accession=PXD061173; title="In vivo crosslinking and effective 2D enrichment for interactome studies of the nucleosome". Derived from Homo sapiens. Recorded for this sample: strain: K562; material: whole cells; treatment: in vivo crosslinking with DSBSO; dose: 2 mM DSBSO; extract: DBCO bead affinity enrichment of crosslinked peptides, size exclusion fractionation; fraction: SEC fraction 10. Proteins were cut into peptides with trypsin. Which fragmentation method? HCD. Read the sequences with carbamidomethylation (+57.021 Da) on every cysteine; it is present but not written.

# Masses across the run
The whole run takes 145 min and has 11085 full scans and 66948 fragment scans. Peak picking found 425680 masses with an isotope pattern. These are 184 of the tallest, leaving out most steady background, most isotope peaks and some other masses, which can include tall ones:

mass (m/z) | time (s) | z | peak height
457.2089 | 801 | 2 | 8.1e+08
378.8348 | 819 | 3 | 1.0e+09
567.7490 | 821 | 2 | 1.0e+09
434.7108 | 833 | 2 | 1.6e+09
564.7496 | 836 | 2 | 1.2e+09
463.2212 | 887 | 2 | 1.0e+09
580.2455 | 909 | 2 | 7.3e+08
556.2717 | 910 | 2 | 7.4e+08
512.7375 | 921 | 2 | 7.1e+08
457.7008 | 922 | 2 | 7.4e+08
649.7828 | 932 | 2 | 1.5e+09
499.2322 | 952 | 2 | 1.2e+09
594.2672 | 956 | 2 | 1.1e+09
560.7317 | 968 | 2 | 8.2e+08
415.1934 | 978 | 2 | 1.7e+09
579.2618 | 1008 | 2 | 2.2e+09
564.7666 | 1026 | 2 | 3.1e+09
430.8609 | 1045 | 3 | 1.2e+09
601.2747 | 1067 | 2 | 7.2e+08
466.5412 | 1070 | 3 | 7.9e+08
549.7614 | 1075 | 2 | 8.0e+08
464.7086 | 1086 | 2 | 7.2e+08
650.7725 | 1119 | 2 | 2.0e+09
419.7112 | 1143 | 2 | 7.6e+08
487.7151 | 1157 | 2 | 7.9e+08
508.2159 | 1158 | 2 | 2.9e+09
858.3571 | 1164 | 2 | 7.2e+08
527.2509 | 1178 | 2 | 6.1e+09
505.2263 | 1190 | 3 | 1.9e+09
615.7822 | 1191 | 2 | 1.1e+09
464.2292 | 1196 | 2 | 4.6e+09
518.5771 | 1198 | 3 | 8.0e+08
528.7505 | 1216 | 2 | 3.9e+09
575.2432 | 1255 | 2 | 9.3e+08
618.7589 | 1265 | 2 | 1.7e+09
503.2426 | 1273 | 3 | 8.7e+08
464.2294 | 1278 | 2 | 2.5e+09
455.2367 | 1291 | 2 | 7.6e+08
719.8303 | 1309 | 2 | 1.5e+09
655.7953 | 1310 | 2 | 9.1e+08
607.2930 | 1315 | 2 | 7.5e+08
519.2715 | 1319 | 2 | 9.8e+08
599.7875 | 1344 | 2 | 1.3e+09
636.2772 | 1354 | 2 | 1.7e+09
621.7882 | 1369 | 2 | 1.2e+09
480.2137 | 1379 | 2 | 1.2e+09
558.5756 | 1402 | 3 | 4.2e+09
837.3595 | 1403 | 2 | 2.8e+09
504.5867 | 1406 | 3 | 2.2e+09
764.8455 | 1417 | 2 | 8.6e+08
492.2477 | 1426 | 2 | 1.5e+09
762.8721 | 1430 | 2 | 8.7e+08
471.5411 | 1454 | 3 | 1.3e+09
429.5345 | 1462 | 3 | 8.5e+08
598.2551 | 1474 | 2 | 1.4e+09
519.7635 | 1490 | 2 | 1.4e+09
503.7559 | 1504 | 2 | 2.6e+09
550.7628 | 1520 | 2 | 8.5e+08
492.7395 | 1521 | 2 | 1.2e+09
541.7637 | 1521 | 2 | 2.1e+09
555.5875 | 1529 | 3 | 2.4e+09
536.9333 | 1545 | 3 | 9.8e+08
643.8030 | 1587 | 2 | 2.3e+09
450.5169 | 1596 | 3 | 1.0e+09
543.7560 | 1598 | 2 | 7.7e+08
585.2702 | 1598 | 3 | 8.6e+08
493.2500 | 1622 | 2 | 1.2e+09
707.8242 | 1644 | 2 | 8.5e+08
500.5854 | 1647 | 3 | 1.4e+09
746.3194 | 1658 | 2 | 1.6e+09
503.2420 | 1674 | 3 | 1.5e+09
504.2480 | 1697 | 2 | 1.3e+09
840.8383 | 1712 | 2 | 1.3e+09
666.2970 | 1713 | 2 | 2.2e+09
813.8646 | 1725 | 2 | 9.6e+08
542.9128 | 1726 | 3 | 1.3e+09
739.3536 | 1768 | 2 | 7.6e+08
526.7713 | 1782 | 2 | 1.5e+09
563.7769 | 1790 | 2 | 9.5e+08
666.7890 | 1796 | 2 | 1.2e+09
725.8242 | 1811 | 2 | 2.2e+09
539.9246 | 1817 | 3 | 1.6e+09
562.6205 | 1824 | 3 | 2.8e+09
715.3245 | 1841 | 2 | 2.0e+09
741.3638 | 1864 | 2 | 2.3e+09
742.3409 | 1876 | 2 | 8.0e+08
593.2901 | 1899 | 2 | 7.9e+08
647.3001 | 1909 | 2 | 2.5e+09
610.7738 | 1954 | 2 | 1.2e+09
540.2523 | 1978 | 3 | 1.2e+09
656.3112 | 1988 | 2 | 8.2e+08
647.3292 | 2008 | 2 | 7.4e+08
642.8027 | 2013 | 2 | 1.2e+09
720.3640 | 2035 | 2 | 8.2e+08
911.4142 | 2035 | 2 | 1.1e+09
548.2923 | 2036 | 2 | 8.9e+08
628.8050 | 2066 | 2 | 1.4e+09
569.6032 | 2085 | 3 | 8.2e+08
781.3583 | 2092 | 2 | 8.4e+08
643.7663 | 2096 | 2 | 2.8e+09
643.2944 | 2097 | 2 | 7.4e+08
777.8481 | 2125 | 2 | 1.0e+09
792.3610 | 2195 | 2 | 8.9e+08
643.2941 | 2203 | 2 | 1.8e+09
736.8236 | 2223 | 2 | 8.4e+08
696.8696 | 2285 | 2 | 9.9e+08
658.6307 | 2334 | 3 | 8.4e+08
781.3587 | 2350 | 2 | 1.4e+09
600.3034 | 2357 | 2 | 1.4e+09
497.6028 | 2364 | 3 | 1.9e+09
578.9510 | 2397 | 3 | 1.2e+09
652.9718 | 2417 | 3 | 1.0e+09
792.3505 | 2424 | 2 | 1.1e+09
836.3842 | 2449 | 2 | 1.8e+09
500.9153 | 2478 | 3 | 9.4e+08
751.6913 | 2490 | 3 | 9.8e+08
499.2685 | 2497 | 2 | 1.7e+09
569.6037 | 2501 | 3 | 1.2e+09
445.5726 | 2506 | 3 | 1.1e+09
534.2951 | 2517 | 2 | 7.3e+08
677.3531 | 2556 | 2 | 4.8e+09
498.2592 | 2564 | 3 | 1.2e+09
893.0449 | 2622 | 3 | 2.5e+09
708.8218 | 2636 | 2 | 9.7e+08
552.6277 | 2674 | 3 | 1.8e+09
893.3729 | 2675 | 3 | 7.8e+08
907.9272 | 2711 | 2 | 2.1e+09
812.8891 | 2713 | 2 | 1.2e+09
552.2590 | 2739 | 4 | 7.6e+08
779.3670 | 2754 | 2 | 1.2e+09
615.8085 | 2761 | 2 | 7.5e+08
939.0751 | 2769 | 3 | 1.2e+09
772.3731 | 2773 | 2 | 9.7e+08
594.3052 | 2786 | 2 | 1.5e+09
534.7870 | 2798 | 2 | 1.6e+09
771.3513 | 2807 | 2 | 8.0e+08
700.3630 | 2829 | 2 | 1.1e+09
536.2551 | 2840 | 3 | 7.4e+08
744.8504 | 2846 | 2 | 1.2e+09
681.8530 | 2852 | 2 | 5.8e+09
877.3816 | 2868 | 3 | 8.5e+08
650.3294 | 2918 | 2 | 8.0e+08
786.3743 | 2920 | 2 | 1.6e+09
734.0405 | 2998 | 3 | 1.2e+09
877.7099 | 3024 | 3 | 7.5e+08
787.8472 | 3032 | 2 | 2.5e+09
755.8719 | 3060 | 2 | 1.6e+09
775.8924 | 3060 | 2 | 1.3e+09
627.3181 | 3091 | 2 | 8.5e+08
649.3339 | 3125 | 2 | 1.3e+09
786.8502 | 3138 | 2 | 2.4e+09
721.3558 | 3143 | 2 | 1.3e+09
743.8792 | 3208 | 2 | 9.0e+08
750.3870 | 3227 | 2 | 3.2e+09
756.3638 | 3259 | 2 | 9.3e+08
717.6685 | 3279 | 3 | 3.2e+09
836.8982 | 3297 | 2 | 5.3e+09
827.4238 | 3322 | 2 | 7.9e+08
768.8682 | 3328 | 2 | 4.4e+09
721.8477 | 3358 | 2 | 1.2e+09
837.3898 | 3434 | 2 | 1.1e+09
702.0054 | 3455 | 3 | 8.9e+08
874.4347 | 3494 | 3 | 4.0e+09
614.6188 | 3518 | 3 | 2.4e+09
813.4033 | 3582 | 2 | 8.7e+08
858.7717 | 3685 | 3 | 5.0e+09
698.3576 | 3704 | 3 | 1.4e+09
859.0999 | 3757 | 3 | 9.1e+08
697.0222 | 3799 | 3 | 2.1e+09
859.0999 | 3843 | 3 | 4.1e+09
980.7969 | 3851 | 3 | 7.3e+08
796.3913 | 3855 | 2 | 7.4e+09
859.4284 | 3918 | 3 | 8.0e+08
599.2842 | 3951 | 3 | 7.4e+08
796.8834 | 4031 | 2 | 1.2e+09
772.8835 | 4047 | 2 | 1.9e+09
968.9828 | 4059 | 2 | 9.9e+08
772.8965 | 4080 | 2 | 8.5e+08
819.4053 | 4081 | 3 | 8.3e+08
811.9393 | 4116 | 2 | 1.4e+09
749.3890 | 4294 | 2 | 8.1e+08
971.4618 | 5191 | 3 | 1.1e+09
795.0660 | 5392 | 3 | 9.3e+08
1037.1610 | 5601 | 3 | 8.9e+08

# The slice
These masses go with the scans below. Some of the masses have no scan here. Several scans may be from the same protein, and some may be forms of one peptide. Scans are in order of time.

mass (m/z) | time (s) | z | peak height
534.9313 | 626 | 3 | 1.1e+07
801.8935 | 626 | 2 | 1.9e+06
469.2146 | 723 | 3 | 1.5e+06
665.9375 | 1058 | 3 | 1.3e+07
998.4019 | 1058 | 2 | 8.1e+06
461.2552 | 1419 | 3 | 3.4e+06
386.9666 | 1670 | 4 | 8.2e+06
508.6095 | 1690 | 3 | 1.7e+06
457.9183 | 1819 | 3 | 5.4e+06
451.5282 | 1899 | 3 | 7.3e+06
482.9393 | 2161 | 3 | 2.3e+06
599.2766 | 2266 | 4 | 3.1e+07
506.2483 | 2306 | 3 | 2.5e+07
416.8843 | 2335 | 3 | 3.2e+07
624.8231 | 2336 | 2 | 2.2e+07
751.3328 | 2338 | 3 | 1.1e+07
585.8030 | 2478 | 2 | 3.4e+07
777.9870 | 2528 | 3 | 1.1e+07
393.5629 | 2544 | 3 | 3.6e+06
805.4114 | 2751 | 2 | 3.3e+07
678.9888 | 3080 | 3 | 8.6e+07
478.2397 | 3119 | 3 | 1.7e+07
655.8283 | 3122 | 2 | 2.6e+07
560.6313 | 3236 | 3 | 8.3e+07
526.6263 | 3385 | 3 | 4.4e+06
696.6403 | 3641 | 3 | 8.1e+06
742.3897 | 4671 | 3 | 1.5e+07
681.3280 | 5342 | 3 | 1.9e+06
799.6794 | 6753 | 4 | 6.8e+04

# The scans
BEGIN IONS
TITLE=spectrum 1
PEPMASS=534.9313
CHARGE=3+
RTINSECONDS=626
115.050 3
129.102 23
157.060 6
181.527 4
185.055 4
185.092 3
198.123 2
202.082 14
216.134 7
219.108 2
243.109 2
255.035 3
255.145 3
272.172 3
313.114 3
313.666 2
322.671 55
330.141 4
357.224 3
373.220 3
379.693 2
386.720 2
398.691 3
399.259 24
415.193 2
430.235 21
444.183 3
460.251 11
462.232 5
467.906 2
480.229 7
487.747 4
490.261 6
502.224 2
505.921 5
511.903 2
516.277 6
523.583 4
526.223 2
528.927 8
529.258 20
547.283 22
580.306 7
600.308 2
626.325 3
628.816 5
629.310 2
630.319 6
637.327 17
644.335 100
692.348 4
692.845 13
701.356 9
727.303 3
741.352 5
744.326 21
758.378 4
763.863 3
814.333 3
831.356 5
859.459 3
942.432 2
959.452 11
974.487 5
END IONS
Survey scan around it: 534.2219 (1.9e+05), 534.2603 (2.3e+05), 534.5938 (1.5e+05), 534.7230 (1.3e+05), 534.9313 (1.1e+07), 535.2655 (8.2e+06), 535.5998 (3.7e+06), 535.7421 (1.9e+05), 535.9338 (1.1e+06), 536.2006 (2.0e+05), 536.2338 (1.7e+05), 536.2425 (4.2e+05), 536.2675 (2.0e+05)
Peak labels:
272.172,y2
373.220,y3
460.251,y4
547.283,y5
644.335,y6
322.671,y6^2
386.720,y7^2
859.459,y8
430.235,y8^2
974.487,y9
487.747,y9^2
580.306,y11^2
637.327,y12^2
701.356,y13^2
467.906,y13^3
758.378,y14^2
505.921,y14^3
202.082,b2
330.141,b3
444.183,b4
744.326,b7
831.356,b8
959.452,b9
480.229,b9^2
255.145,y2-NH3
626.325,y6-H2O
313.666,y6-H2O^2
628.816,y12-NH3^2
692.348,y13-H2O^2
692.845,y13-NH3^2
185.055,b2-NH3
313.114,b3-NH3
727.303,b7-NH3
814.333,b8-NH3
942.432,b9-NH3
528.927,precursor-H2O^3
529.258,precursor-NH3^3
185.092,int PS
198.123,int SK-H2O
216.134,int SK
243.109,int NQ
415.193,int NGKD
Matches: {"SNQNGKDSKPSSTPR": "99%"}
Protein: Nucleophosmin (NPM1, P06748)

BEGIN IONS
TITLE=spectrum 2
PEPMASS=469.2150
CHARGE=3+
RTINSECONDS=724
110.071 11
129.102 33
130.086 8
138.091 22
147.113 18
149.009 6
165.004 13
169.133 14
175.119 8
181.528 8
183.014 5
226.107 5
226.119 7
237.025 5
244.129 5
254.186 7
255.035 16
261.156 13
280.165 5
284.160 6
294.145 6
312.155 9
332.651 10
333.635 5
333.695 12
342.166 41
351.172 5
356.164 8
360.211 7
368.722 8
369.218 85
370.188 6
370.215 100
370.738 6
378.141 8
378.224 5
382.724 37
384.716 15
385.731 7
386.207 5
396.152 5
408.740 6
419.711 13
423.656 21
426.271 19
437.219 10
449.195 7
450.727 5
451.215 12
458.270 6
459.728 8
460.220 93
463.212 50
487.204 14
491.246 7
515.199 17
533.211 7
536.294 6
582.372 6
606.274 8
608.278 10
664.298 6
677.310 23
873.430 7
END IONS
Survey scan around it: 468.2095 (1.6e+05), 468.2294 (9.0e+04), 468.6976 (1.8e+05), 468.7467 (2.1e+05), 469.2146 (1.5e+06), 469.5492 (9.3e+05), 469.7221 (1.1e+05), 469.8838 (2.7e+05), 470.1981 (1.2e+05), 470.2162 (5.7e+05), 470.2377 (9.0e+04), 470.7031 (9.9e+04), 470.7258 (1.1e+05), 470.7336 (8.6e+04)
Peak labels:
147.113,y1
261.156,y2
491.246,y4
606.274,y5
677.310,y6
873.430,y8
437.219,y8^2
396.152,b3
533.211,b4
129.102,y1-H2O
130.086,y1-NH3
244.129,y2-NH3
378.141,b3-H2O
515.199,b4-H2O
356.164,b6-H2O^2
449.195,b8-H2O^2
463.212,precursor-H2O^3
110.071,immonium H
Matches: {"EEHHPVADTENK": "99%"}
Protein: SERPINE1 mRNA-binding protein 1 (SERBP1, Q8NC51)

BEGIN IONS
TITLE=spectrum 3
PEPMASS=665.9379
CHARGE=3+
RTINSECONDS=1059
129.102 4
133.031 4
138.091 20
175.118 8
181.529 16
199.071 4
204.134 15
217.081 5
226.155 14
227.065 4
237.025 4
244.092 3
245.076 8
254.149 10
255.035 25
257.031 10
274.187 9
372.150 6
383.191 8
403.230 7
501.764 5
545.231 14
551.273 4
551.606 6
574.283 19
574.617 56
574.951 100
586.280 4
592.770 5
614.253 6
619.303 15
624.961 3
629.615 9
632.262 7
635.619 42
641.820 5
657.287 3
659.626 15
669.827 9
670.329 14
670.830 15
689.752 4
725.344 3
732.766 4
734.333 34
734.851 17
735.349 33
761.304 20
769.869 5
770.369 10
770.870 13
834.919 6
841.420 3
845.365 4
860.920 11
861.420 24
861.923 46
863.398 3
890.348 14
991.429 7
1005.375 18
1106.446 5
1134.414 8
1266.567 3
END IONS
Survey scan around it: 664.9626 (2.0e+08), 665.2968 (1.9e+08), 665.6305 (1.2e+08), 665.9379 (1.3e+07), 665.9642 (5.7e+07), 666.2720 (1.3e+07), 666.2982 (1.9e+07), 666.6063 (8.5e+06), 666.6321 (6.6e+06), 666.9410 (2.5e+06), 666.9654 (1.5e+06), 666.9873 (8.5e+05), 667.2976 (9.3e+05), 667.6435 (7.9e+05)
Peak labels:
175.118,y1
274.187,y2
403.230,y3
619.303,y5
734.333,y6
991.429,y8
1106.446,y9
545.231,b5
632.262,b6
761.304,b7
890.348,b8
1005.375,b9
1134.414,b10
732.766,b13^2
845.365,y7-NH3
614.253,b6-H2O
372.150,b7-H2O^2
Matches: {"RGDSESEEDEQDSEEVR": "99%"}
Protein: Splicing factor C9orf78 (C9orf78, Q9NZ63)

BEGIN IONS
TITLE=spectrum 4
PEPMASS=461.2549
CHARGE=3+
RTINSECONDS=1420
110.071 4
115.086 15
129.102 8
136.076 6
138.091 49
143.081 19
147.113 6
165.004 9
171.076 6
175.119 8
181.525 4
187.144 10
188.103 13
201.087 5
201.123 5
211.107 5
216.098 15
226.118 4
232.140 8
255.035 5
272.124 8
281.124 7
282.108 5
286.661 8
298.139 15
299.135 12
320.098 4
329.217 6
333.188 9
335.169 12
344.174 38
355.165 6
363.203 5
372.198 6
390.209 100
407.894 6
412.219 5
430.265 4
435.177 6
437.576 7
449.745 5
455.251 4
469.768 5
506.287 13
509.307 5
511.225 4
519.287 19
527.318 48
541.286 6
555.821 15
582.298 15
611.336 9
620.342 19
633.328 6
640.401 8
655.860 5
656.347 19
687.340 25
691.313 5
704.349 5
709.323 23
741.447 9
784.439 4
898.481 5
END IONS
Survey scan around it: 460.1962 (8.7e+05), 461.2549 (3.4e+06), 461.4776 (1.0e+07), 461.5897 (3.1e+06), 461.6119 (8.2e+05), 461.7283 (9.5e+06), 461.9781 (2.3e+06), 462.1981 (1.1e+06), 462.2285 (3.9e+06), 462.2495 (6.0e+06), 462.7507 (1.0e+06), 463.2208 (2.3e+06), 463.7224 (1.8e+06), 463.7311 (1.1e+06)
Peak labels:
175.119,y1
232.140,y2
519.287,y5
656.347,y6
784.439,y7
898.481,y8
449.745,y8^2
506.287,y9^2
555.821,y10^2
620.342,y11^2
655.860,y12^2
437.576,y12^3
143.081,b2
272.124,b3
611.336,y11-H2O^2
115.086,a2
455.251,precursor-H2O^3
110.071,immonium H
Matches: {"AAEVLNKHSLSGR": "99%"}
Protein: Heterogeneous nuclear ribonucleoprotein M (HNRNPM, P52272)

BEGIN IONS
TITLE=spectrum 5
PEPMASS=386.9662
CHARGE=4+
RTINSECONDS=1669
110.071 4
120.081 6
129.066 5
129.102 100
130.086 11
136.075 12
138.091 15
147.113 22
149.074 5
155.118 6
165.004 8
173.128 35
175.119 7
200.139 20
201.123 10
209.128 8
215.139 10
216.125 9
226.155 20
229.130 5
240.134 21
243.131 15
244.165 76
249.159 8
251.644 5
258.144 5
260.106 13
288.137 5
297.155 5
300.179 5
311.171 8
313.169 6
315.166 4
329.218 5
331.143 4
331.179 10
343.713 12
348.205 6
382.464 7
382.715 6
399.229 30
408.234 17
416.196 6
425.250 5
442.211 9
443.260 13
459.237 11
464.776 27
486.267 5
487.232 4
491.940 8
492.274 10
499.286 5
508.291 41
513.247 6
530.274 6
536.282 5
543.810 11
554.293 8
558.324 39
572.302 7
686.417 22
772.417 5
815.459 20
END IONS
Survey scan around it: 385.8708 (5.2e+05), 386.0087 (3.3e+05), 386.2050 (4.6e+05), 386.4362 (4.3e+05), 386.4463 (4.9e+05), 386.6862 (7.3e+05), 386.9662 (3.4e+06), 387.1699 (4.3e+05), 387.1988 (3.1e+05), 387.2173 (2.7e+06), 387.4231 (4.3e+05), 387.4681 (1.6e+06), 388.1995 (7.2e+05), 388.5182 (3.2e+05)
Peak labels:
147.113,y1
244.165,y2
558.324,y6
686.417,y7
343.713,y7^2
815.459,y8
408.234,y8^2
464.776,y9^2
508.291,y10^2
543.810,y11^2
491.940,y14^3
200.139,b2
331.179,b3
459.237,b4
530.274,b5
129.102,y1-H2O
130.086,y1-NH3
226.155,y2-H2O
399.229,y8-H2O^2
499.286,y10-H2O^2
313.169,b3-H2O
442.211,b4-NH3
513.247,b5-NH3
382.464,precursor-H2O^4
173.128,int SI-CO
201.123,int SI
215.139,int IE-CO
240.134,int EK-H2O
243.131,int IE
258.144,int EK
260.106,int MQ
297.155,int EKG-H2O
315.166,int EKG
331.143,int MQA
382.715,precursor-H2O^4 13C
492.274,y14^3 13C
Matches: {"AKMQASIEKGGSLPK": "99%"}
Protein: Nucleophosmin (NPM1, P06748)

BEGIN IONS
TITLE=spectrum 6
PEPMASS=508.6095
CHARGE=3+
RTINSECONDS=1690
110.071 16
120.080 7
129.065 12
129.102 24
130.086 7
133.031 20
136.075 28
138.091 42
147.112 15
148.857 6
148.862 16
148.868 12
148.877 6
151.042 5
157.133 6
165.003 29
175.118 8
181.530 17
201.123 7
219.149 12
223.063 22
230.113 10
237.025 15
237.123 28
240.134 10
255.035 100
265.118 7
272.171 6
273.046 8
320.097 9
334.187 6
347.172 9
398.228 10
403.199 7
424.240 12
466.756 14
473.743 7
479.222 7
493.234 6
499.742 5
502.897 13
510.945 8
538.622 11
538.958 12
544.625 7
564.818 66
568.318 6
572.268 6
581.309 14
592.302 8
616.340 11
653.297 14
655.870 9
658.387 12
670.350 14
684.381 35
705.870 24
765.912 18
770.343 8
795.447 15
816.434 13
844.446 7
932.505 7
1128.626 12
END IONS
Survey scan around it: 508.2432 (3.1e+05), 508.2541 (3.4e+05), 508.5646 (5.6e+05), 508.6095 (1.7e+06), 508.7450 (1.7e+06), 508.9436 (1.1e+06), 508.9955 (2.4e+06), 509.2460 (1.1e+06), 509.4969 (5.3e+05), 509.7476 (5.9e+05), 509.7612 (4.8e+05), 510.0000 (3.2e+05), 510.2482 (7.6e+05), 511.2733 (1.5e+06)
Peak labels:
175.118,y1
616.340,y5
844.446,y7
670.350,y11^2
705.870,y12^2
157.133,a2
110.071,immonium H
Matches: {"IAKTHEDIEAQIR": "75%"}
Protein: Splicing factor 3B subunit 1 (SF3B1, O75533), if the peptide is right

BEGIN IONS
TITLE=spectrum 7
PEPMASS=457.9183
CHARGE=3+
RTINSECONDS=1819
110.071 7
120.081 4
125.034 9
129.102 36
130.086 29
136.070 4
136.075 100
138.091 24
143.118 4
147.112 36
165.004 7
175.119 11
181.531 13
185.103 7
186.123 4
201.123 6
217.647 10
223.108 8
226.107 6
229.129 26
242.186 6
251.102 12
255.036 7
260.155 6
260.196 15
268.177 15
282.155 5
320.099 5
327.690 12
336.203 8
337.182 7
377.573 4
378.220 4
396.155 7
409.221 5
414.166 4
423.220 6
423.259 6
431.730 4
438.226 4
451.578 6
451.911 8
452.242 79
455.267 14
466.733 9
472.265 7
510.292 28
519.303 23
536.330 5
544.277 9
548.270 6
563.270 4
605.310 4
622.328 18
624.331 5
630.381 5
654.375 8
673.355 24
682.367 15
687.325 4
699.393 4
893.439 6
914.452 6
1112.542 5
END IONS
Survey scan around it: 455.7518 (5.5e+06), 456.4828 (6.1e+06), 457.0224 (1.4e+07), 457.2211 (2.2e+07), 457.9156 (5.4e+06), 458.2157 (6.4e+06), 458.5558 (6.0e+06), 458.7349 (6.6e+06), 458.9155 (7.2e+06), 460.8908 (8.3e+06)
Peak labels:
147.112,y1
260.196,y2
423.259,y3
510.292,y4
673.355,y5
337.182,y5^2
893.439,y7
544.277,y9^2
622.328,y10^2
536.330,b5
699.393,b6
431.730,b7^2
1112.542,b9
129.102,y1-H2O
130.086,y1-NH3
242.186,y2-H2O
268.177,b2-NH3
519.303,b5-NH3
260.155,b5-NH3^2
682.367,b6-NH3
423.220,b7-NH3^2
466.733,b8-NH3^2
548.270,b9-NH3^2
451.911,precursor-H2O^3
452.242,precursor-NH3^3
223.108,int YS-CO
251.102,int YS
396.155,int YYS-H2O
414.166,int YYS
136.075,immonium Y
Matches: {"KRPPGYYSYLK": "99%"}
Protein: Ubiquitin carboxyl-terminal hydrolase 10 (USP10, Q14694)

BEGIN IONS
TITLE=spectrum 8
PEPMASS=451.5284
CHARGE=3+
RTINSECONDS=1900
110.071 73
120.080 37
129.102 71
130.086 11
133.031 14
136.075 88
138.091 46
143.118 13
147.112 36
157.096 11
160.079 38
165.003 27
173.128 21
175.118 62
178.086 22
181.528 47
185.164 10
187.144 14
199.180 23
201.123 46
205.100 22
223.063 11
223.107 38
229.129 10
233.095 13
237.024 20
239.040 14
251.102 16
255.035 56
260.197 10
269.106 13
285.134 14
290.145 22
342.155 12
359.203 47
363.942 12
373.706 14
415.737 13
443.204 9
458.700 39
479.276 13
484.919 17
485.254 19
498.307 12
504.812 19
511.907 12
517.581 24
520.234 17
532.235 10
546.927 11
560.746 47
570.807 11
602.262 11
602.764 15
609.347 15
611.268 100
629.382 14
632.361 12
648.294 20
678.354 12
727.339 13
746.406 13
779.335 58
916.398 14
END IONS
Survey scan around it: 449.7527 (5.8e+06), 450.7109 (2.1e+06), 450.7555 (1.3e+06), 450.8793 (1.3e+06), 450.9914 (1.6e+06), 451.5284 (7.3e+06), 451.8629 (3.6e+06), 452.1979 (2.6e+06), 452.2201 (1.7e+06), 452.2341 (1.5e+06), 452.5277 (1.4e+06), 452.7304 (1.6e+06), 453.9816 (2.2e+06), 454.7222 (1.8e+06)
Peak labels:
175.118,y1
290.145,y2
520.234,y4
648.294,y5
779.335,y6
916.398,y7
458.700,y7^2
532.235,y8^2
560.746,y9^2
611.268,y10^2
233.095,b2
602.262,y10-H2O^2
205.100,a2
342.155,int GFH
443.204,int TGFH
110.071,immonium H
120.080,immonium F
602.764,y10-H2O^2 13C
Matches: {"MTGFHMQTEDR": "99%"}
Protein: Splicing factor 3B subunit 1 (SF3B1, O75533)

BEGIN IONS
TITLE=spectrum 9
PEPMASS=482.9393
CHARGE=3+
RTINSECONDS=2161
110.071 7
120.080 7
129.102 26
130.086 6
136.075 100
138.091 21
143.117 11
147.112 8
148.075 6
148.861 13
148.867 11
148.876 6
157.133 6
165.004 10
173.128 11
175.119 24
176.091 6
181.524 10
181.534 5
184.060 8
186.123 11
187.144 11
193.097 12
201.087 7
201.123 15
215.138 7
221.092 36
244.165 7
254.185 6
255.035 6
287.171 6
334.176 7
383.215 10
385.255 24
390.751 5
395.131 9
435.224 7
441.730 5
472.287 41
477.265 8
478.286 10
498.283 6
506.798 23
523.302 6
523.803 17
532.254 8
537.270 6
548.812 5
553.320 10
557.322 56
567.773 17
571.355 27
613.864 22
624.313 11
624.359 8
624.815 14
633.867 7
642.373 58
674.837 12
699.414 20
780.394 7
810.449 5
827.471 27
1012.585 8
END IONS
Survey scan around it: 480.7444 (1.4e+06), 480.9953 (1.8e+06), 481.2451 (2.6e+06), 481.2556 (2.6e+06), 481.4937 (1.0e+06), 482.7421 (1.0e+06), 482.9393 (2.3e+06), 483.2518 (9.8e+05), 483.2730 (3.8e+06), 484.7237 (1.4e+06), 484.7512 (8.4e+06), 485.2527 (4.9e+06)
Peak labels:
175.119,y1
385.255,y3
472.287,y4
571.355,y5
699.414,y6
827.471,y7
478.286,y8^2
1012.585,y9
506.798,y9^2
557.322,y10^2
613.864,y11^2
642.373,y12^2
221.092,b2
334.176,b3
435.224,b4
810.449,y7-NH3
498.283,y9-NH3^2
548.812,y10-NH3^2
193.097,a2
477.265,precursor-NH3^3
186.123,int GK
187.144,int LT-CO
215.138,int LT
287.171,int TGK
136.075,immonium Y
Matches: {"YGLTGKQQVSPIR": "99%"}
Protein: ATP-binding cassette sub-family F member 2 (ABCF2, Q9UG63)

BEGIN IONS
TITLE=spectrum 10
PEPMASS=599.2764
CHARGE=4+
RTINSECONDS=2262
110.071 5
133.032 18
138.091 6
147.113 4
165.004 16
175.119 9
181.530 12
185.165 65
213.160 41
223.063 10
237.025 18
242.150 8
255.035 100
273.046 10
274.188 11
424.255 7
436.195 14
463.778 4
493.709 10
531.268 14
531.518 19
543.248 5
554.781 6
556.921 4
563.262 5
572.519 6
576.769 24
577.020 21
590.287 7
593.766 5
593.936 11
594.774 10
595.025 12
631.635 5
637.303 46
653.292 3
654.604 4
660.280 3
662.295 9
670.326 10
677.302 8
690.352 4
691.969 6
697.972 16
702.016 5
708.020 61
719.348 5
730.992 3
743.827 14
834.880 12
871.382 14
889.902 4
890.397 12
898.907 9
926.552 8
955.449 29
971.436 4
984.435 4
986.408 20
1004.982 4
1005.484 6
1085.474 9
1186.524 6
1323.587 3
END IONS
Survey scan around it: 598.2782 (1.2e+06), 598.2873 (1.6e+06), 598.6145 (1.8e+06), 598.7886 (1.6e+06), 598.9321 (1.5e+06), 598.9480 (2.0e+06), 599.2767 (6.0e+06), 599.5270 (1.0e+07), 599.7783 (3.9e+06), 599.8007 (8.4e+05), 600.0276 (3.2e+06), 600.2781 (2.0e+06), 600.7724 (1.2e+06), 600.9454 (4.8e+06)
Peak labels: no ion series assigned
Matches: unassigned

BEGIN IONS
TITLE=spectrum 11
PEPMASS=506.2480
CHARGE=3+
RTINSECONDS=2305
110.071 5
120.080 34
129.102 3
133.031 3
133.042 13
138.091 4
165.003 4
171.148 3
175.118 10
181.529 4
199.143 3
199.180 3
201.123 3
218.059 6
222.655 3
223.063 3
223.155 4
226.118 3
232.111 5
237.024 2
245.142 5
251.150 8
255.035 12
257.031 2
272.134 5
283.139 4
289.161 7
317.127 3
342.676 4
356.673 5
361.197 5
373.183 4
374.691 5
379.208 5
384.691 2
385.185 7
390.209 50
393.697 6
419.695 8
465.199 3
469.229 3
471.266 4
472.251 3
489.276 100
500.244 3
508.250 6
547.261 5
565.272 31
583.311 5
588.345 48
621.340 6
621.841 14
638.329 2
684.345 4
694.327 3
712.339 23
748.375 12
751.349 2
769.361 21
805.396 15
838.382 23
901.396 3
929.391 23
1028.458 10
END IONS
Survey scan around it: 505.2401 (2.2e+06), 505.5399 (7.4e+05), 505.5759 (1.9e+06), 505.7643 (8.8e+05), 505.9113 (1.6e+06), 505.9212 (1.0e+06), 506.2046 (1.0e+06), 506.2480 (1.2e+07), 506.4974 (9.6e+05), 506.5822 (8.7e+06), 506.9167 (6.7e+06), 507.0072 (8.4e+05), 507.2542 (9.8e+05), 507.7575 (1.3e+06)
Peak labels:
175.118,y1
289.161,y2
390.209,y3
489.276,y4
245.142,y4^2
588.345,y5
748.375,y6
374.691,y6^2
805.396,y7
251.150,b2
379.208,b3
508.250,b4
565.272,b5
283.139,b5^2
712.339,b6
356.673,b6^2
769.361,b7
385.185,b7^2
929.391,b8
465.199,b8^2
1028.458,b9
272.134,y2-NH3
373.183,y3-NH3
471.266,y4-H2O
472.251,y4-NH3
361.197,b3-H2O
547.261,b5-H2O
694.327,b6-H2O
751.349,b7-H2O
223.155,a2
684.345,a6
901.396,a8
500.244,precursor-H2O^3
171.148,int VV-CO
199.143,int VV
201.123,int VT
218.059,int GC
317.127,int GCV
110.071,immonium H
120.080,immonium F
133.042,immonium C(cam)
Matches: {"HLQEGFGCVVTNR": "99%"}
Protein: SERPINE1 mRNA-binding protein 1 (SERBP1, Q8NC51)

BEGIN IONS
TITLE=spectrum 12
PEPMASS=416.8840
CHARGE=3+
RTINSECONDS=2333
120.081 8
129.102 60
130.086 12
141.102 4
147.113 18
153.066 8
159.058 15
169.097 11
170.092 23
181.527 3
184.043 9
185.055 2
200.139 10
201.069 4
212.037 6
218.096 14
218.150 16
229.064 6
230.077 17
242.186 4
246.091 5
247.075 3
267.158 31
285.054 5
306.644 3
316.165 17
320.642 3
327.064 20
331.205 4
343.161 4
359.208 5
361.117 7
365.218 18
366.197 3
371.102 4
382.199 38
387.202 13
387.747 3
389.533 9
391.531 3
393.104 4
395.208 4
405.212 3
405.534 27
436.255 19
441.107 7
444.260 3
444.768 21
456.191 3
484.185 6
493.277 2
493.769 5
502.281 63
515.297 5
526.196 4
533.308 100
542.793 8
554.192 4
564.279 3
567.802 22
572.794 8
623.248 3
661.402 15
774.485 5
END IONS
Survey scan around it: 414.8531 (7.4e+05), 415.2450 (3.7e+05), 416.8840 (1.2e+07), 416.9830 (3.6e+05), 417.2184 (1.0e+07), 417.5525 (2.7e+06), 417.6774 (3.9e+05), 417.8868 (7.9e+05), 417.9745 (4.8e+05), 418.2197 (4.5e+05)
Peak labels:
147.113,y1
218.150,y2
365.218,y3
436.255,y4
533.308,y5
267.158,y5^2
661.402,y6
331.205,y6^2
774.485,y7
387.747,y7^2
444.768,y8^2
502.281,y9^2
567.802,y10^2
246.091,b2
361.117,b3
129.102,y1-H2O
130.086,y1-NH3
200.139,y2-H2O
493.277,y9-H2O^2
493.769,y9-NH3^2
229.064,b2-NH3
218.096,a2
141.102,int PA-CO
169.097,int PA
230.077,int DN
242.186,int LK
247.075,int MD
316.165,int PAF
343.161,int DNL
387.202,int PAFA
444.260,int KPAF
120.081,immonium F
Matches: {"NMDNLKPAFAK": "99%"}
Protein: Hemoglobin subunit epsilon (HBE1, P02100) (or a close relative)

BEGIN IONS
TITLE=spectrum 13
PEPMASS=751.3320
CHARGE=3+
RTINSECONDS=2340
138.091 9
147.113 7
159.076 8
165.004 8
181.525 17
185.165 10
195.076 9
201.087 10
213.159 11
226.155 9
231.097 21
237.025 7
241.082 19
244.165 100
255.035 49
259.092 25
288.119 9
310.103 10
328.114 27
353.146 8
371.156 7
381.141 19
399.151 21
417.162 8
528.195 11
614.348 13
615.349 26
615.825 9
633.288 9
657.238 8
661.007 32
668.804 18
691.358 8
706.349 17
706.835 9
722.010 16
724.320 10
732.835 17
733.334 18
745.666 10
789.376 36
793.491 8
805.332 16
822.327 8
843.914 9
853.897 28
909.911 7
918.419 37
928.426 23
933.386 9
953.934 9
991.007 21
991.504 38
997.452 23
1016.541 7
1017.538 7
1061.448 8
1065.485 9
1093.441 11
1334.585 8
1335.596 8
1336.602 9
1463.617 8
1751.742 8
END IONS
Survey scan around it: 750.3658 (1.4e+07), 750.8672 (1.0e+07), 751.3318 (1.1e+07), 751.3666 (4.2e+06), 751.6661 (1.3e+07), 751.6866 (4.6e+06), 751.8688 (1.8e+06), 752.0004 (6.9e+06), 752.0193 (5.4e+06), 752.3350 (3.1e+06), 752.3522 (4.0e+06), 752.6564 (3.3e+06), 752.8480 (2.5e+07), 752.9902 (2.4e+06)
Peak labels:
147.113,y1
244.165,y2
928.426,y8
1065.485,y9
633.288,y11^2
1336.602,y12
668.804,y12^2
732.835,y13^2
789.376,y14^2
853.897,y15^2
918.419,y16^2
953.934,y17^2
997.452,y18^2
259.092,b2
417.162,b4
226.155,y2-H2O
724.320,y13-NH3^2
909.911,y16-NH3^2
241.082,b2-H2O
328.114,b3-H2O
399.151,b4-H2O
528.195,b5-H2O
657.238,b6-H2O
231.097,a2
159.076,int SA
201.087,int AE
288.119,int ESA
733.334,y13^2 13C
Matches: {"EESAEELQAAEHPDEVEDPK": "99%"}
Protein: Small acidic protein (SMAP, O00193)

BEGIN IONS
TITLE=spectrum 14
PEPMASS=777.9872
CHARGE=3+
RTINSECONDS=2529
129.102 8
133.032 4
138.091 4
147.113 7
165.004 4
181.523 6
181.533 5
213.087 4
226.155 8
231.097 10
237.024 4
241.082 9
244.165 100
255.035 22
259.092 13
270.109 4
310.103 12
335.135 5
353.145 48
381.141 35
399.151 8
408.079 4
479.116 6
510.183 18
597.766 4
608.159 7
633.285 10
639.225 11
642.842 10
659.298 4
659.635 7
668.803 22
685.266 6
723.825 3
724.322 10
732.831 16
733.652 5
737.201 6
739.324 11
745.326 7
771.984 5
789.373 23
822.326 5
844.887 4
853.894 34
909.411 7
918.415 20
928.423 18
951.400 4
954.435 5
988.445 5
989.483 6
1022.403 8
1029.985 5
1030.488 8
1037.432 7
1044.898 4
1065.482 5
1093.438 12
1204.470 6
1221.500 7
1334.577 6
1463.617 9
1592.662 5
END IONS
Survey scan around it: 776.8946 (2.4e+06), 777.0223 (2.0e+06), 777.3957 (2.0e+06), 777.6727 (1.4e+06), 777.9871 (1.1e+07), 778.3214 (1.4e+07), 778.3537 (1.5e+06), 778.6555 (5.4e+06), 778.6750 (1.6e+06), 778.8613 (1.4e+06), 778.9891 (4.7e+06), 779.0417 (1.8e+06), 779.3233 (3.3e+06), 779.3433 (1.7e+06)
Relative to scan 13, the neutral mass is about 79.97 Da heavier. Shared peaks include that scan's y8, y9, y11^2, y12^2, y13^2, y14^2, y15^2 and y16^2. Shifted by that mass, divided by the ion's charge: scan 13's y18^2 to 1037.432.
Peak labels:
147.113,y1
244.165,y2
928.423,y8
1065.482,y9
597.766,y10^2
633.285,y11^2
668.803,y12^2
732.831,y13^2
789.373,y14^2
853.894,y15^2
918.415,y16^2
1037.432,y18^2
259.092,b2
1044.898,b18^2
129.102,y1-H2O
226.155,y2-H2O
723.825,y13-H2O^2
724.322,y13-NH3^2
844.887,y15-H2O^2
909.411,y16-H2O^2
988.445,y18-H3PO4^2
241.082,b2-H2O
408.079,b3-H2O
399.151,b4-H3PO4
479.116,b4-H2O
608.159,b5-H2O
737.201,b6-H2O
231.097,a2
745.326,precursor-H3PO4^3
771.984,precursor-H2O^3
213.087,int PD
685.266,int PDEVED
Matches: {"EES[+79.9663]AEELQAAEHPDEVEDPK": "99%"}
Protein: Small acidic protein (SMAP, O00193)

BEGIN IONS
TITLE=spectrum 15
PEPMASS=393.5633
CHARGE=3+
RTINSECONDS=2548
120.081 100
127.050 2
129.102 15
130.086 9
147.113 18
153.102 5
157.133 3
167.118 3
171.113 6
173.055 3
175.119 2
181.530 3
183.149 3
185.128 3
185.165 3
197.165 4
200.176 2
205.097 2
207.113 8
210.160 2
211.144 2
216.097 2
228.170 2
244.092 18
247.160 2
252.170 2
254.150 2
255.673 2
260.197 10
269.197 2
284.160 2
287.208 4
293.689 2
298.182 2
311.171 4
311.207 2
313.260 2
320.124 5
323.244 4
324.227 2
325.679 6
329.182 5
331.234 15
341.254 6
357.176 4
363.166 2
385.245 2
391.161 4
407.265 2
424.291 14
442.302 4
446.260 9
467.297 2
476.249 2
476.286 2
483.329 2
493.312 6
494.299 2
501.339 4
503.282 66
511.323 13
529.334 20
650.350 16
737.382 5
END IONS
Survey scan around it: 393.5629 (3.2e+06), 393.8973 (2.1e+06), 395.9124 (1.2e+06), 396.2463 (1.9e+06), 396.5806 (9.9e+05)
Peak labels:
147.113,y1
260.197,y2
331.234,y3
446.260,y4
503.282,y5
650.350,y6
325.679,y6^2
737.382,y7
228.170,b2
341.254,b3
442.302,b4
529.334,b5
129.102,y1-H2O
130.086,y1-NH3
210.160,b2-H2O
211.144,b2-NH3
323.244,b3-H2O
324.227,b3-NH3
424.291,b4-H2O
511.323,b5-H2O
200.176,a2
313.260,a3
501.339,a5
157.133,int AI-CO
173.055,int GD
185.128,int AI
205.097,int FG
244.092,int GDA
320.124,int FGD
357.176,int GDAI
391.161,int FGDA
120.081,immonium F
Matches: {"KVLTSFGDAIK": "99%"}
Protein: Hemoglobin subunit epsilon (HBE1, P02100) (or a close relative)

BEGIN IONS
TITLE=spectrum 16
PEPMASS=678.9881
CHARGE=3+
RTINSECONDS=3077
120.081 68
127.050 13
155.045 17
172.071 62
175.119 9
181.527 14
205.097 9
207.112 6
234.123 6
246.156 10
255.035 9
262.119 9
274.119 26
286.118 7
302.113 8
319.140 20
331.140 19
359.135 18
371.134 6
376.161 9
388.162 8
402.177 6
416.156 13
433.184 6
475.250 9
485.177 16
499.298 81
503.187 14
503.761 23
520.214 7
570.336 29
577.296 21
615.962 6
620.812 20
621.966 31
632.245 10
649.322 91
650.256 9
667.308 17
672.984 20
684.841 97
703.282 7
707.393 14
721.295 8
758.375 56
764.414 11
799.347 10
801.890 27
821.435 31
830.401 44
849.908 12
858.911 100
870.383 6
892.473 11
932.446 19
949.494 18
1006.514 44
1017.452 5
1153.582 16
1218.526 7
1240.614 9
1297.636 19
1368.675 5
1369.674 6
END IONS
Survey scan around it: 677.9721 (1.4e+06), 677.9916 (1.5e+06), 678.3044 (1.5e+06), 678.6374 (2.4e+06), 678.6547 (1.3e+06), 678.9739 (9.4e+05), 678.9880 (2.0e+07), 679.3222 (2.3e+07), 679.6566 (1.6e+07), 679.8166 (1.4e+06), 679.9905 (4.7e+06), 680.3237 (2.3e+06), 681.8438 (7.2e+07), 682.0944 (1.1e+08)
Peak labels:
175.119,y1
246.156,y2
499.298,y5
570.336,y6
707.393,y7
764.414,y8
821.435,y9
892.473,y10
949.494,y11
475.250,y11^2
1006.514,y12
503.761,y12^2
1153.582,y13
577.296,y13^2
1240.614,y14
620.812,y14^2
1297.636,y15
649.322,y15^2
1368.675,y16
684.841,y16^2
758.375,y17^2
801.890,y18^2
830.401,y19^2
858.911,y20^2
932.446,y21^2
621.966,y21^3
172.071,b2
319.140,b3
376.161,b4
433.184,b5
520.214,b6
849.908,y20-H2O^2
155.045,b2-NH3
302.113,b3-NH3
359.135,b4-NH3
416.156,b5-NH3
503.187,b6-NH3
650.256,b7-NH3
721.295,b8-NH3
672.984,precursor-H2O^3
205.097,int FG
234.123,int NF-CO
262.119,int NF
120.081,immonium F
1369.674,y16 13C
Matches: {"GNFGGSFAGSFGGAGGHAPGVAR": "99%"}
Protein: Heterogeneous nuclear ribonucleoprotein M (HNRNPM, P52272)

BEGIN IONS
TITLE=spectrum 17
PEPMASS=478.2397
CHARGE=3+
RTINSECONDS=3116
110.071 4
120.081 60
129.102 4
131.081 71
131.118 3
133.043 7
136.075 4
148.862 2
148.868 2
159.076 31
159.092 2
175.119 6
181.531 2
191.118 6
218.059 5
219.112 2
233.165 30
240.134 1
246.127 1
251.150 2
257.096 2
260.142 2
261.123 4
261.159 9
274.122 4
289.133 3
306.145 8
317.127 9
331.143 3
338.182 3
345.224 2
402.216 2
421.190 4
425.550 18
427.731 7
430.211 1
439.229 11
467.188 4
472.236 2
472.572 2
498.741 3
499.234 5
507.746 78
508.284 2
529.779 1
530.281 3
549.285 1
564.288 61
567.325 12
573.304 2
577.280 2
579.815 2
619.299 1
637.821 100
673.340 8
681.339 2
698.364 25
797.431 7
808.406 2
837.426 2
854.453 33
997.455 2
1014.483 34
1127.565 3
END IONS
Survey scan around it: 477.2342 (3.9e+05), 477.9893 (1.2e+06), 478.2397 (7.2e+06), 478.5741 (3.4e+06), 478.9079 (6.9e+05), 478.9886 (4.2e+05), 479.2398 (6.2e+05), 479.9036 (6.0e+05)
Peak labels:
175.119,y1
338.182,y2
439.229,y3
567.325,y4
698.364,y5
797.431,y6
854.453,y7
427.731,y7^2
1014.483,y8
507.746,y8^2
1127.565,y9
564.288,y9^2
637.821,y10^2
425.550,y10^3
673.340,y11^2
159.076,b2
306.145,b3
681.339,y5-NH3
837.426,y7-NH3
997.455,y8-NH3
498.741,y8-H2O^2
499.234,y8-NH3^2
131.081,a2
472.236,precursor-H2O^3
191.118,int AF-CO
218.059,int CG
219.112,int AF
233.165,int FL-CO
246.127,int LC-CO
260.142,int MK
261.159,int FL
274.122,int LC
317.127,int CGV
331.143,int LCG
421.190,int FLC
430.211,int LCGV
120.081,immonium F
133.043,immonium C(cam)
136.075,immonium Y
472.572,precursor-H2O^3 13C
Matches: {"SAFLCGVMKTYR": "99%"}
Protein: Heterogeneous nuclear ribonucleoprotein R (HNRNPR, O43390) (or a close relative)

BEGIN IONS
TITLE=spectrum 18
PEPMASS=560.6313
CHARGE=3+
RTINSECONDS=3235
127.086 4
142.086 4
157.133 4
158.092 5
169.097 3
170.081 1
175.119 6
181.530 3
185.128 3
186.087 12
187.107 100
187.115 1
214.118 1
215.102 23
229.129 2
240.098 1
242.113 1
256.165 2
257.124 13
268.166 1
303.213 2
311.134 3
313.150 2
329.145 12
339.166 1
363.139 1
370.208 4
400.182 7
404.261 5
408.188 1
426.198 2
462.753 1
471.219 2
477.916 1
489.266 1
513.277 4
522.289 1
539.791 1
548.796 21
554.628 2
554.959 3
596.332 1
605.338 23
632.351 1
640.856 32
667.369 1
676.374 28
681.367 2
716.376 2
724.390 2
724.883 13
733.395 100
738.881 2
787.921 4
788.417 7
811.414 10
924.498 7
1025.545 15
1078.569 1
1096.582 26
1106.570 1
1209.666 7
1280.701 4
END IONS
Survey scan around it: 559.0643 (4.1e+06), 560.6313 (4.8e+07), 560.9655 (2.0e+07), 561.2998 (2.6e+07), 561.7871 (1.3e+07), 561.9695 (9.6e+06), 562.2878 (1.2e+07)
Peak labels: no ion series assigned
Matches: no confident match

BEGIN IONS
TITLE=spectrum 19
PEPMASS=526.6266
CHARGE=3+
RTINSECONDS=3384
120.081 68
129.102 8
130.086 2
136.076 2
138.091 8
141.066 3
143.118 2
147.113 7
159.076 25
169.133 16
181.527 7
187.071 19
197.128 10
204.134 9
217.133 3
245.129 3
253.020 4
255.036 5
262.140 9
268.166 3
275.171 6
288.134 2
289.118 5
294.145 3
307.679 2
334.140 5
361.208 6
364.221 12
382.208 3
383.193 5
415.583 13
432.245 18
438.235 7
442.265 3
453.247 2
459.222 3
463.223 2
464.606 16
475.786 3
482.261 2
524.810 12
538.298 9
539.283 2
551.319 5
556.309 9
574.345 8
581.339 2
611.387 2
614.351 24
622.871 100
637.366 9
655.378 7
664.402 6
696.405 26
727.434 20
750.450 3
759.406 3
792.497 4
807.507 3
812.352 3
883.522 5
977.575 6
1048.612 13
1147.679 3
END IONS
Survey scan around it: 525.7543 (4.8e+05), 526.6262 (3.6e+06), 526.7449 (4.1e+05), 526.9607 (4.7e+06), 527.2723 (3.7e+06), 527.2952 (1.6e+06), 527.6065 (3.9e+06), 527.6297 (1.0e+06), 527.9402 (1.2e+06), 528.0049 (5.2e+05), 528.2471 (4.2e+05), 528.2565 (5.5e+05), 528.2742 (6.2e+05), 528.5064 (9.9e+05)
Peak labels:
147.113,y1
204.134,y2
275.171,y3
138.091,y3^2
438.235,y4
551.319,y5
664.402,y6
792.497,y7
977.575,y9
1048.612,y10
524.810,y10^2
1147.679,y11
574.345,y11^2
622.871,y12^2
415.583,y12^3
696.405,y13^2
464.606,y13^3
187.071,b2
334.140,b3
129.102,y1-H2O
130.086,y1-NH3
159.076,a2
169.133,int PV-CO
197.128,int PV
217.133,int FP-CO
245.129,int FP
268.166,int PVA
453.247,int PVAGQ
581.339,int PVAGQK
120.081,immonium F
136.076,immonium Y
Matches: {"DAFPVAGQKLIYAGK": "99%"}
Protein: UV excision repair protein RAD23 homolog A (RAD23A, P54725) (or a close relative)

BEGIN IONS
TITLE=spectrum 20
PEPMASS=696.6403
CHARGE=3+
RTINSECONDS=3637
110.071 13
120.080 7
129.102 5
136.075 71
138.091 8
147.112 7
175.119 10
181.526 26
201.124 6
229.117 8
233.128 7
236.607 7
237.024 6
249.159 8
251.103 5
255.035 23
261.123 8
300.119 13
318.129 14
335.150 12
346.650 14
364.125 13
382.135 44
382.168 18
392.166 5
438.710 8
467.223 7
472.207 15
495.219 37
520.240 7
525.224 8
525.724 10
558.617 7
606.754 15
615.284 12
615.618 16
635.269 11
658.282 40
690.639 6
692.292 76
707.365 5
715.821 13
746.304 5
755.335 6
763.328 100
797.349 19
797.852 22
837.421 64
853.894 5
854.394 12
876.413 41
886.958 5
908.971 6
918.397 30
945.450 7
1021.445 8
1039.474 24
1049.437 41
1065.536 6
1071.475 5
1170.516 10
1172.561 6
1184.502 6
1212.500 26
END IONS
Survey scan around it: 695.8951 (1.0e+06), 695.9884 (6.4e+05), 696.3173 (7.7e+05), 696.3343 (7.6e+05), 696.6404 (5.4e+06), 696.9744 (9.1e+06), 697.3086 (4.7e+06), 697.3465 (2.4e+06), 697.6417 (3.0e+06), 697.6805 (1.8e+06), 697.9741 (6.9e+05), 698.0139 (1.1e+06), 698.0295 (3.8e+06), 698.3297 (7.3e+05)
Peak labels:
175.119,y1
335.150,y2
472.207,y3
236.607,y3^2
635.269,y4
692.292,y5
346.650,y5^2
763.328,y6
382.168,y6^2
876.413,y7
438.710,y7^2
1039.474,y8
520.240,y8^2
1170.516,y9
715.821,y11^2
797.349,y12^2
853.894,y13^2
615.284,y14^3
382.135,b3
495.219,b4
658.282,b5
755.335,b6
918.397,b7
1049.437,b8
525.224,b8^2
1212.500,b9
606.754,b9^2
746.304,y6-NH3
364.125,b3-H2O
467.223,a4
1021.445,a8
1184.502,a9
690.639,precursor-H2O^3
233.128,int YP-CO
261.123,int YP
392.166,int PYM
110.071,immonium H
136.075,immonium Y
525.724,b8^2 13C
615.618,y14^3 13C
797.852,y12^2 13C
Matches: {"DEHIYPYMYLAGYHCR": "99%"}
Protein: Menin (MEN1, O00255)

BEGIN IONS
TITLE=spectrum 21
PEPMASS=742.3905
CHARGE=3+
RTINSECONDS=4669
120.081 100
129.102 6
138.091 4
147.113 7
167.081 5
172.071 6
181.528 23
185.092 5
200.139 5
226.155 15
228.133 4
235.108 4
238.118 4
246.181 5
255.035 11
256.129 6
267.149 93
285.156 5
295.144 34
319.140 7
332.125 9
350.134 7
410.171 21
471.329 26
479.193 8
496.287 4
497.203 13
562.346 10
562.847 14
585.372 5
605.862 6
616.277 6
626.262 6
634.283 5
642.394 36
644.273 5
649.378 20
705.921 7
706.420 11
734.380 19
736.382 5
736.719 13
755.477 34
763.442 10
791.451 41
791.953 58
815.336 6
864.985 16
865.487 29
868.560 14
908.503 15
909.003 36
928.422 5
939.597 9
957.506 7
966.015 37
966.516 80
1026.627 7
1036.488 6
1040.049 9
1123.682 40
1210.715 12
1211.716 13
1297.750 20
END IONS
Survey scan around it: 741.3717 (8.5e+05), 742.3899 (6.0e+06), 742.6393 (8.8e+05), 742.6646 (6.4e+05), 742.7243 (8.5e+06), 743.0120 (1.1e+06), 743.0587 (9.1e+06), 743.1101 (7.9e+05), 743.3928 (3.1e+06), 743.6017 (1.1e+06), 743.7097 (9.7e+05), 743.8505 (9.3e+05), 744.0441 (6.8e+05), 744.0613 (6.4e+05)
Peak labels:
147.113,y1
246.181,y2
471.329,y4
585.372,y5
642.394,y6
755.477,y7
868.560,y8
939.597,y9
1026.627,y10
1123.682,y11
562.346,y11^2
1210.715,y12
605.862,y12^2
1297.750,y13
649.378,y13^2
705.921,y14^2
791.451,y16^2
864.985,y17^2
908.503,y18^2
966.015,y19^2
295.144,b2
410.171,b3
497.203,b4
644.273,b5
815.336,b7
928.422,b8
129.102,y1-H2O
957.506,y19-NH3^2
479.193,b4-H2O
626.262,b5-H2O
267.149,a2
616.277,a5
736.382,precursor-H2O^3
736.719,precursor-NH3^3
167.081,int SP-H2O
172.071,int GN
185.092,int SP
200.139,int NL-CO
226.155,int PK
228.133,int NL
235.108,int SF
238.118,int PSA-H2O
256.129,int PSA
285.156,int GNL
319.140,int FGN
332.125,int FDS-H2O
350.134,int FDS
120.081,immonium F
706.420,y14^2 13C
791.953,y16^2 13C
865.487,y17^2 13C
966.516,y19^2 13C
1211.716,y12 13C
Matches: {"FFDSFGNLSSPSAILGNPKVK": "99%"}
Protein: Hemoglobin subunit epsilon (HBE1, P02100) (or a close relative)

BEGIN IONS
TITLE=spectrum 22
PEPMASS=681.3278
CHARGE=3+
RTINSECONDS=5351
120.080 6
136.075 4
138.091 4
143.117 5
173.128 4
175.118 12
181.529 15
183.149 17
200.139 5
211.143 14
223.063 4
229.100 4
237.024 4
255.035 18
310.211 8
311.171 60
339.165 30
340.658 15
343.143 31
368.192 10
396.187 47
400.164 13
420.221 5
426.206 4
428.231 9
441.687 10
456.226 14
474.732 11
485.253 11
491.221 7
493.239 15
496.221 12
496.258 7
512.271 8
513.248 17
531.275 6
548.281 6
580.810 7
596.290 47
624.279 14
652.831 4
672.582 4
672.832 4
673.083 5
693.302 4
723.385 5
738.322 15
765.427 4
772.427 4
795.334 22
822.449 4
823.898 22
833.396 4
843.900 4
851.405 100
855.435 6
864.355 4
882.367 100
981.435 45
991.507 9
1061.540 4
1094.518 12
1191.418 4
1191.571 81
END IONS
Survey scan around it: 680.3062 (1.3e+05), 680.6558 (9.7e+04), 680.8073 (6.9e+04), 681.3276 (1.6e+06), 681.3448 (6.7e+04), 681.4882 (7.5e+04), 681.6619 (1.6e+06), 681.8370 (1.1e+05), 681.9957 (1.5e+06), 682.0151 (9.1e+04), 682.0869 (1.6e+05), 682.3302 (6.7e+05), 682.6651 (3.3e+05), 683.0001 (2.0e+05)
Peak labels:
138.091,y2^2
738.322,y6
795.334,y7
882.367,y8
441.687,y8^2
981.435,y9
491.221,y9^2
1094.518,y10
1061.540,b9
864.355,y8-H2O
136.075,immonium Y
Matches: {"VY[+79.9663]QLLPPGIVSGQPGT[+79.9663]QK": "35%", "VY[+79.9663]QLLPGPIVSGQPGT[+79.9663]QK": "10%"}
Two adjacent residues could be the other way round.
Protein: Interferon regulatory factor 9 (IRF9, Q00978), if the peptide is right

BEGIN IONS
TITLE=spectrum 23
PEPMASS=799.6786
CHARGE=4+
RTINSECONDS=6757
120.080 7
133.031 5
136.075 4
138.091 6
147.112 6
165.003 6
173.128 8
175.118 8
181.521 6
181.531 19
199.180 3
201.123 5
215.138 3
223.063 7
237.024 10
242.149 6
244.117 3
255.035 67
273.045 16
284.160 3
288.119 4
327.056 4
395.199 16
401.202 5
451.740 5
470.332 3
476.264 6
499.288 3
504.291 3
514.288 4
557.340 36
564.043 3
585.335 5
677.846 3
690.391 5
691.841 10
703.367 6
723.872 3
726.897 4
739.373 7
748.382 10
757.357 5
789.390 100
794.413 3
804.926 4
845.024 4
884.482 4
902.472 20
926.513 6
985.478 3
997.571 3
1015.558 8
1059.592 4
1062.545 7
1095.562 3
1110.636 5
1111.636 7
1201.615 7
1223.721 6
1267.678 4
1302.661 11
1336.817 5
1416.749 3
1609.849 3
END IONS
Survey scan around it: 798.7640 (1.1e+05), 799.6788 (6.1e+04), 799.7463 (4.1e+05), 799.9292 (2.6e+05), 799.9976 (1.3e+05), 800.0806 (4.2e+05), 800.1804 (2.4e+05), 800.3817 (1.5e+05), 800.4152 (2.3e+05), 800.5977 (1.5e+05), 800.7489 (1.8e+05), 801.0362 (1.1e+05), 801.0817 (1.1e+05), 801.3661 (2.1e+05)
Peak labels:
175.118,y1
476.264,y4
789.390,y7
395.199,y7^2
902.472,y8
451.740,y8^2
1015.558,y9
1201.615,y11
1302.661,y12
690.391,b8-H2O
288.119,int TGE
401.202,int LTGE
Matches: {"VALVGPNGAGKS[+79.9663]T[+79.9663]LLKLLTGELLPTDGMIR as its M+1 isotope": "45%", "VALVGPNGAGKS[+79.9663]TLLKLLT[+79.9663]GELLPTDGMIR as its M+1 isotope": "5%", "VALVGPN[+0.9840]GAGKS[+79.9663]T[+79.9663]LLKLLTGELLPTDGMIR": "5%"}
Protein: ATP-binding cassette sub-family F member 2 (ABCF2, Q9UG63), if the peptide is right

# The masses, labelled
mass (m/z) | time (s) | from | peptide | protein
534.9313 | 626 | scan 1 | SNQNGKDSKPSSTPR | NPM1
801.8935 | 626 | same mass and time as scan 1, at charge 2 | SNQNGKDSKPSSTPR | NPM1
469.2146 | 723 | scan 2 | EEHHPVADTENK | SERBP1
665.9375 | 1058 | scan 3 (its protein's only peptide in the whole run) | RGDSESEEDEQDSEEVR | C9orf78 (rests on one peptide)
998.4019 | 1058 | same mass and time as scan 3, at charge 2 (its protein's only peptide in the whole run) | RGDSESEEDEQDSEEVR | C9orf78 (rests on one peptide)
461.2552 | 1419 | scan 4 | AAEVLNKHSLSGR | HNRNPM
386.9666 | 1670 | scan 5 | AKMQASIEKGGSLPK | NPM1
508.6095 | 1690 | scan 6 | IAKTHEDIEAQIR (uncertain) | SF3B1, if the peptide is right
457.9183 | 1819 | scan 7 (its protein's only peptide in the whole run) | KRPPGYYSYLK | USP10 (rests on one peptide)
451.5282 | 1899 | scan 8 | MTGFHMQTEDR | SF3B1
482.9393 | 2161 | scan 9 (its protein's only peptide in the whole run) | YGLTGKQQVSPIR | ABCF2 (rests on one peptide)
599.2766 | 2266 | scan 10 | unknown | -
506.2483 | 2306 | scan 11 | HLQEGFGCVVTNR | SERBP1
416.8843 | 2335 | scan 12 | NMDNLKPAFAK | HBE1 (or a close relative)
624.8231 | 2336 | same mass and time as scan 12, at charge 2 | NMDNLKPAFAK | HBE1 (or a close relative)
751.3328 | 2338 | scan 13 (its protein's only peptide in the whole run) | EESAEELQAAEHPDEVEDPK | SMAP (rests on one peptide)
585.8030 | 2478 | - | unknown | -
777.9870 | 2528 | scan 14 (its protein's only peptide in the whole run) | EES[+79.9663]AEELQAAEHPDEVEDPK | SMAP (rests on one peptide)
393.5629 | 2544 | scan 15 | KVLTSFGDAIK | HBE1 (or a close relative)
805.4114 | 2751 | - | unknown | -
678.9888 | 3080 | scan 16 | GNFGGSFAGSFGGAGGHAPGVAR | HNRNPM
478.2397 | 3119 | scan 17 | SAFLCGVMKTYR | HNRNPR (or a close relative)
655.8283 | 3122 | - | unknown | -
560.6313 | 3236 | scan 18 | unknown | -
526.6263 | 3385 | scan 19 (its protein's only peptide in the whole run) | DAFPVAGQKLIYAGK | RAD23A (or a close relative) (rests on one peptide)
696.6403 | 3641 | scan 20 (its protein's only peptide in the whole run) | DEHIYPYMYLAGYHCR | MEN1 (rests on one peptide)
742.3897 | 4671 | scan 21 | FFDSFGNLSSPSAILGNPKVK | HBE1 (or a close relative)
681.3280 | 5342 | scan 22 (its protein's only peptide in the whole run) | VY[+79.9663]QLLPPGIVSGQPGT[+79.9663]QK (only a guess) | IRF9, if the peptide is right (rests on one peptide)
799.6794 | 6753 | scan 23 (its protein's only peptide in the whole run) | VALVGPNGAGKS[+79.9663]T[+79.9663]LLKLLTGELLPTDGMIR as its M+1 isotope (only a guess) | ABCF2, if the peptide is right (rests on one peptide)

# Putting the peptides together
- Scans 1 and 5: 2 peptides of Nucleophosmin (NPM1, P06748). These scans cover residues 207-221 and 249-263 of its 294 residues.
- Scans 2 and 11: 2 peptides of SERPINE1 mRNA-binding protein 1 (SERBP1, Q8NC51). These scans cover residues 4-16 and 262-273 of its 408 residues.
- Scans 4 and 16: 2 peptides of Heterogeneous nuclear ribonucleoprotein M (HNRNPM, P52272). These scans cover residues 128-140 and 628-650 of its 730 residues.
- Scans 12, 15 and 21: 3 peptides of Hemoglobin subunit epsilon (HBE1, P02100). These scans cover residues 42-62 and 67-88 of its 147 residues.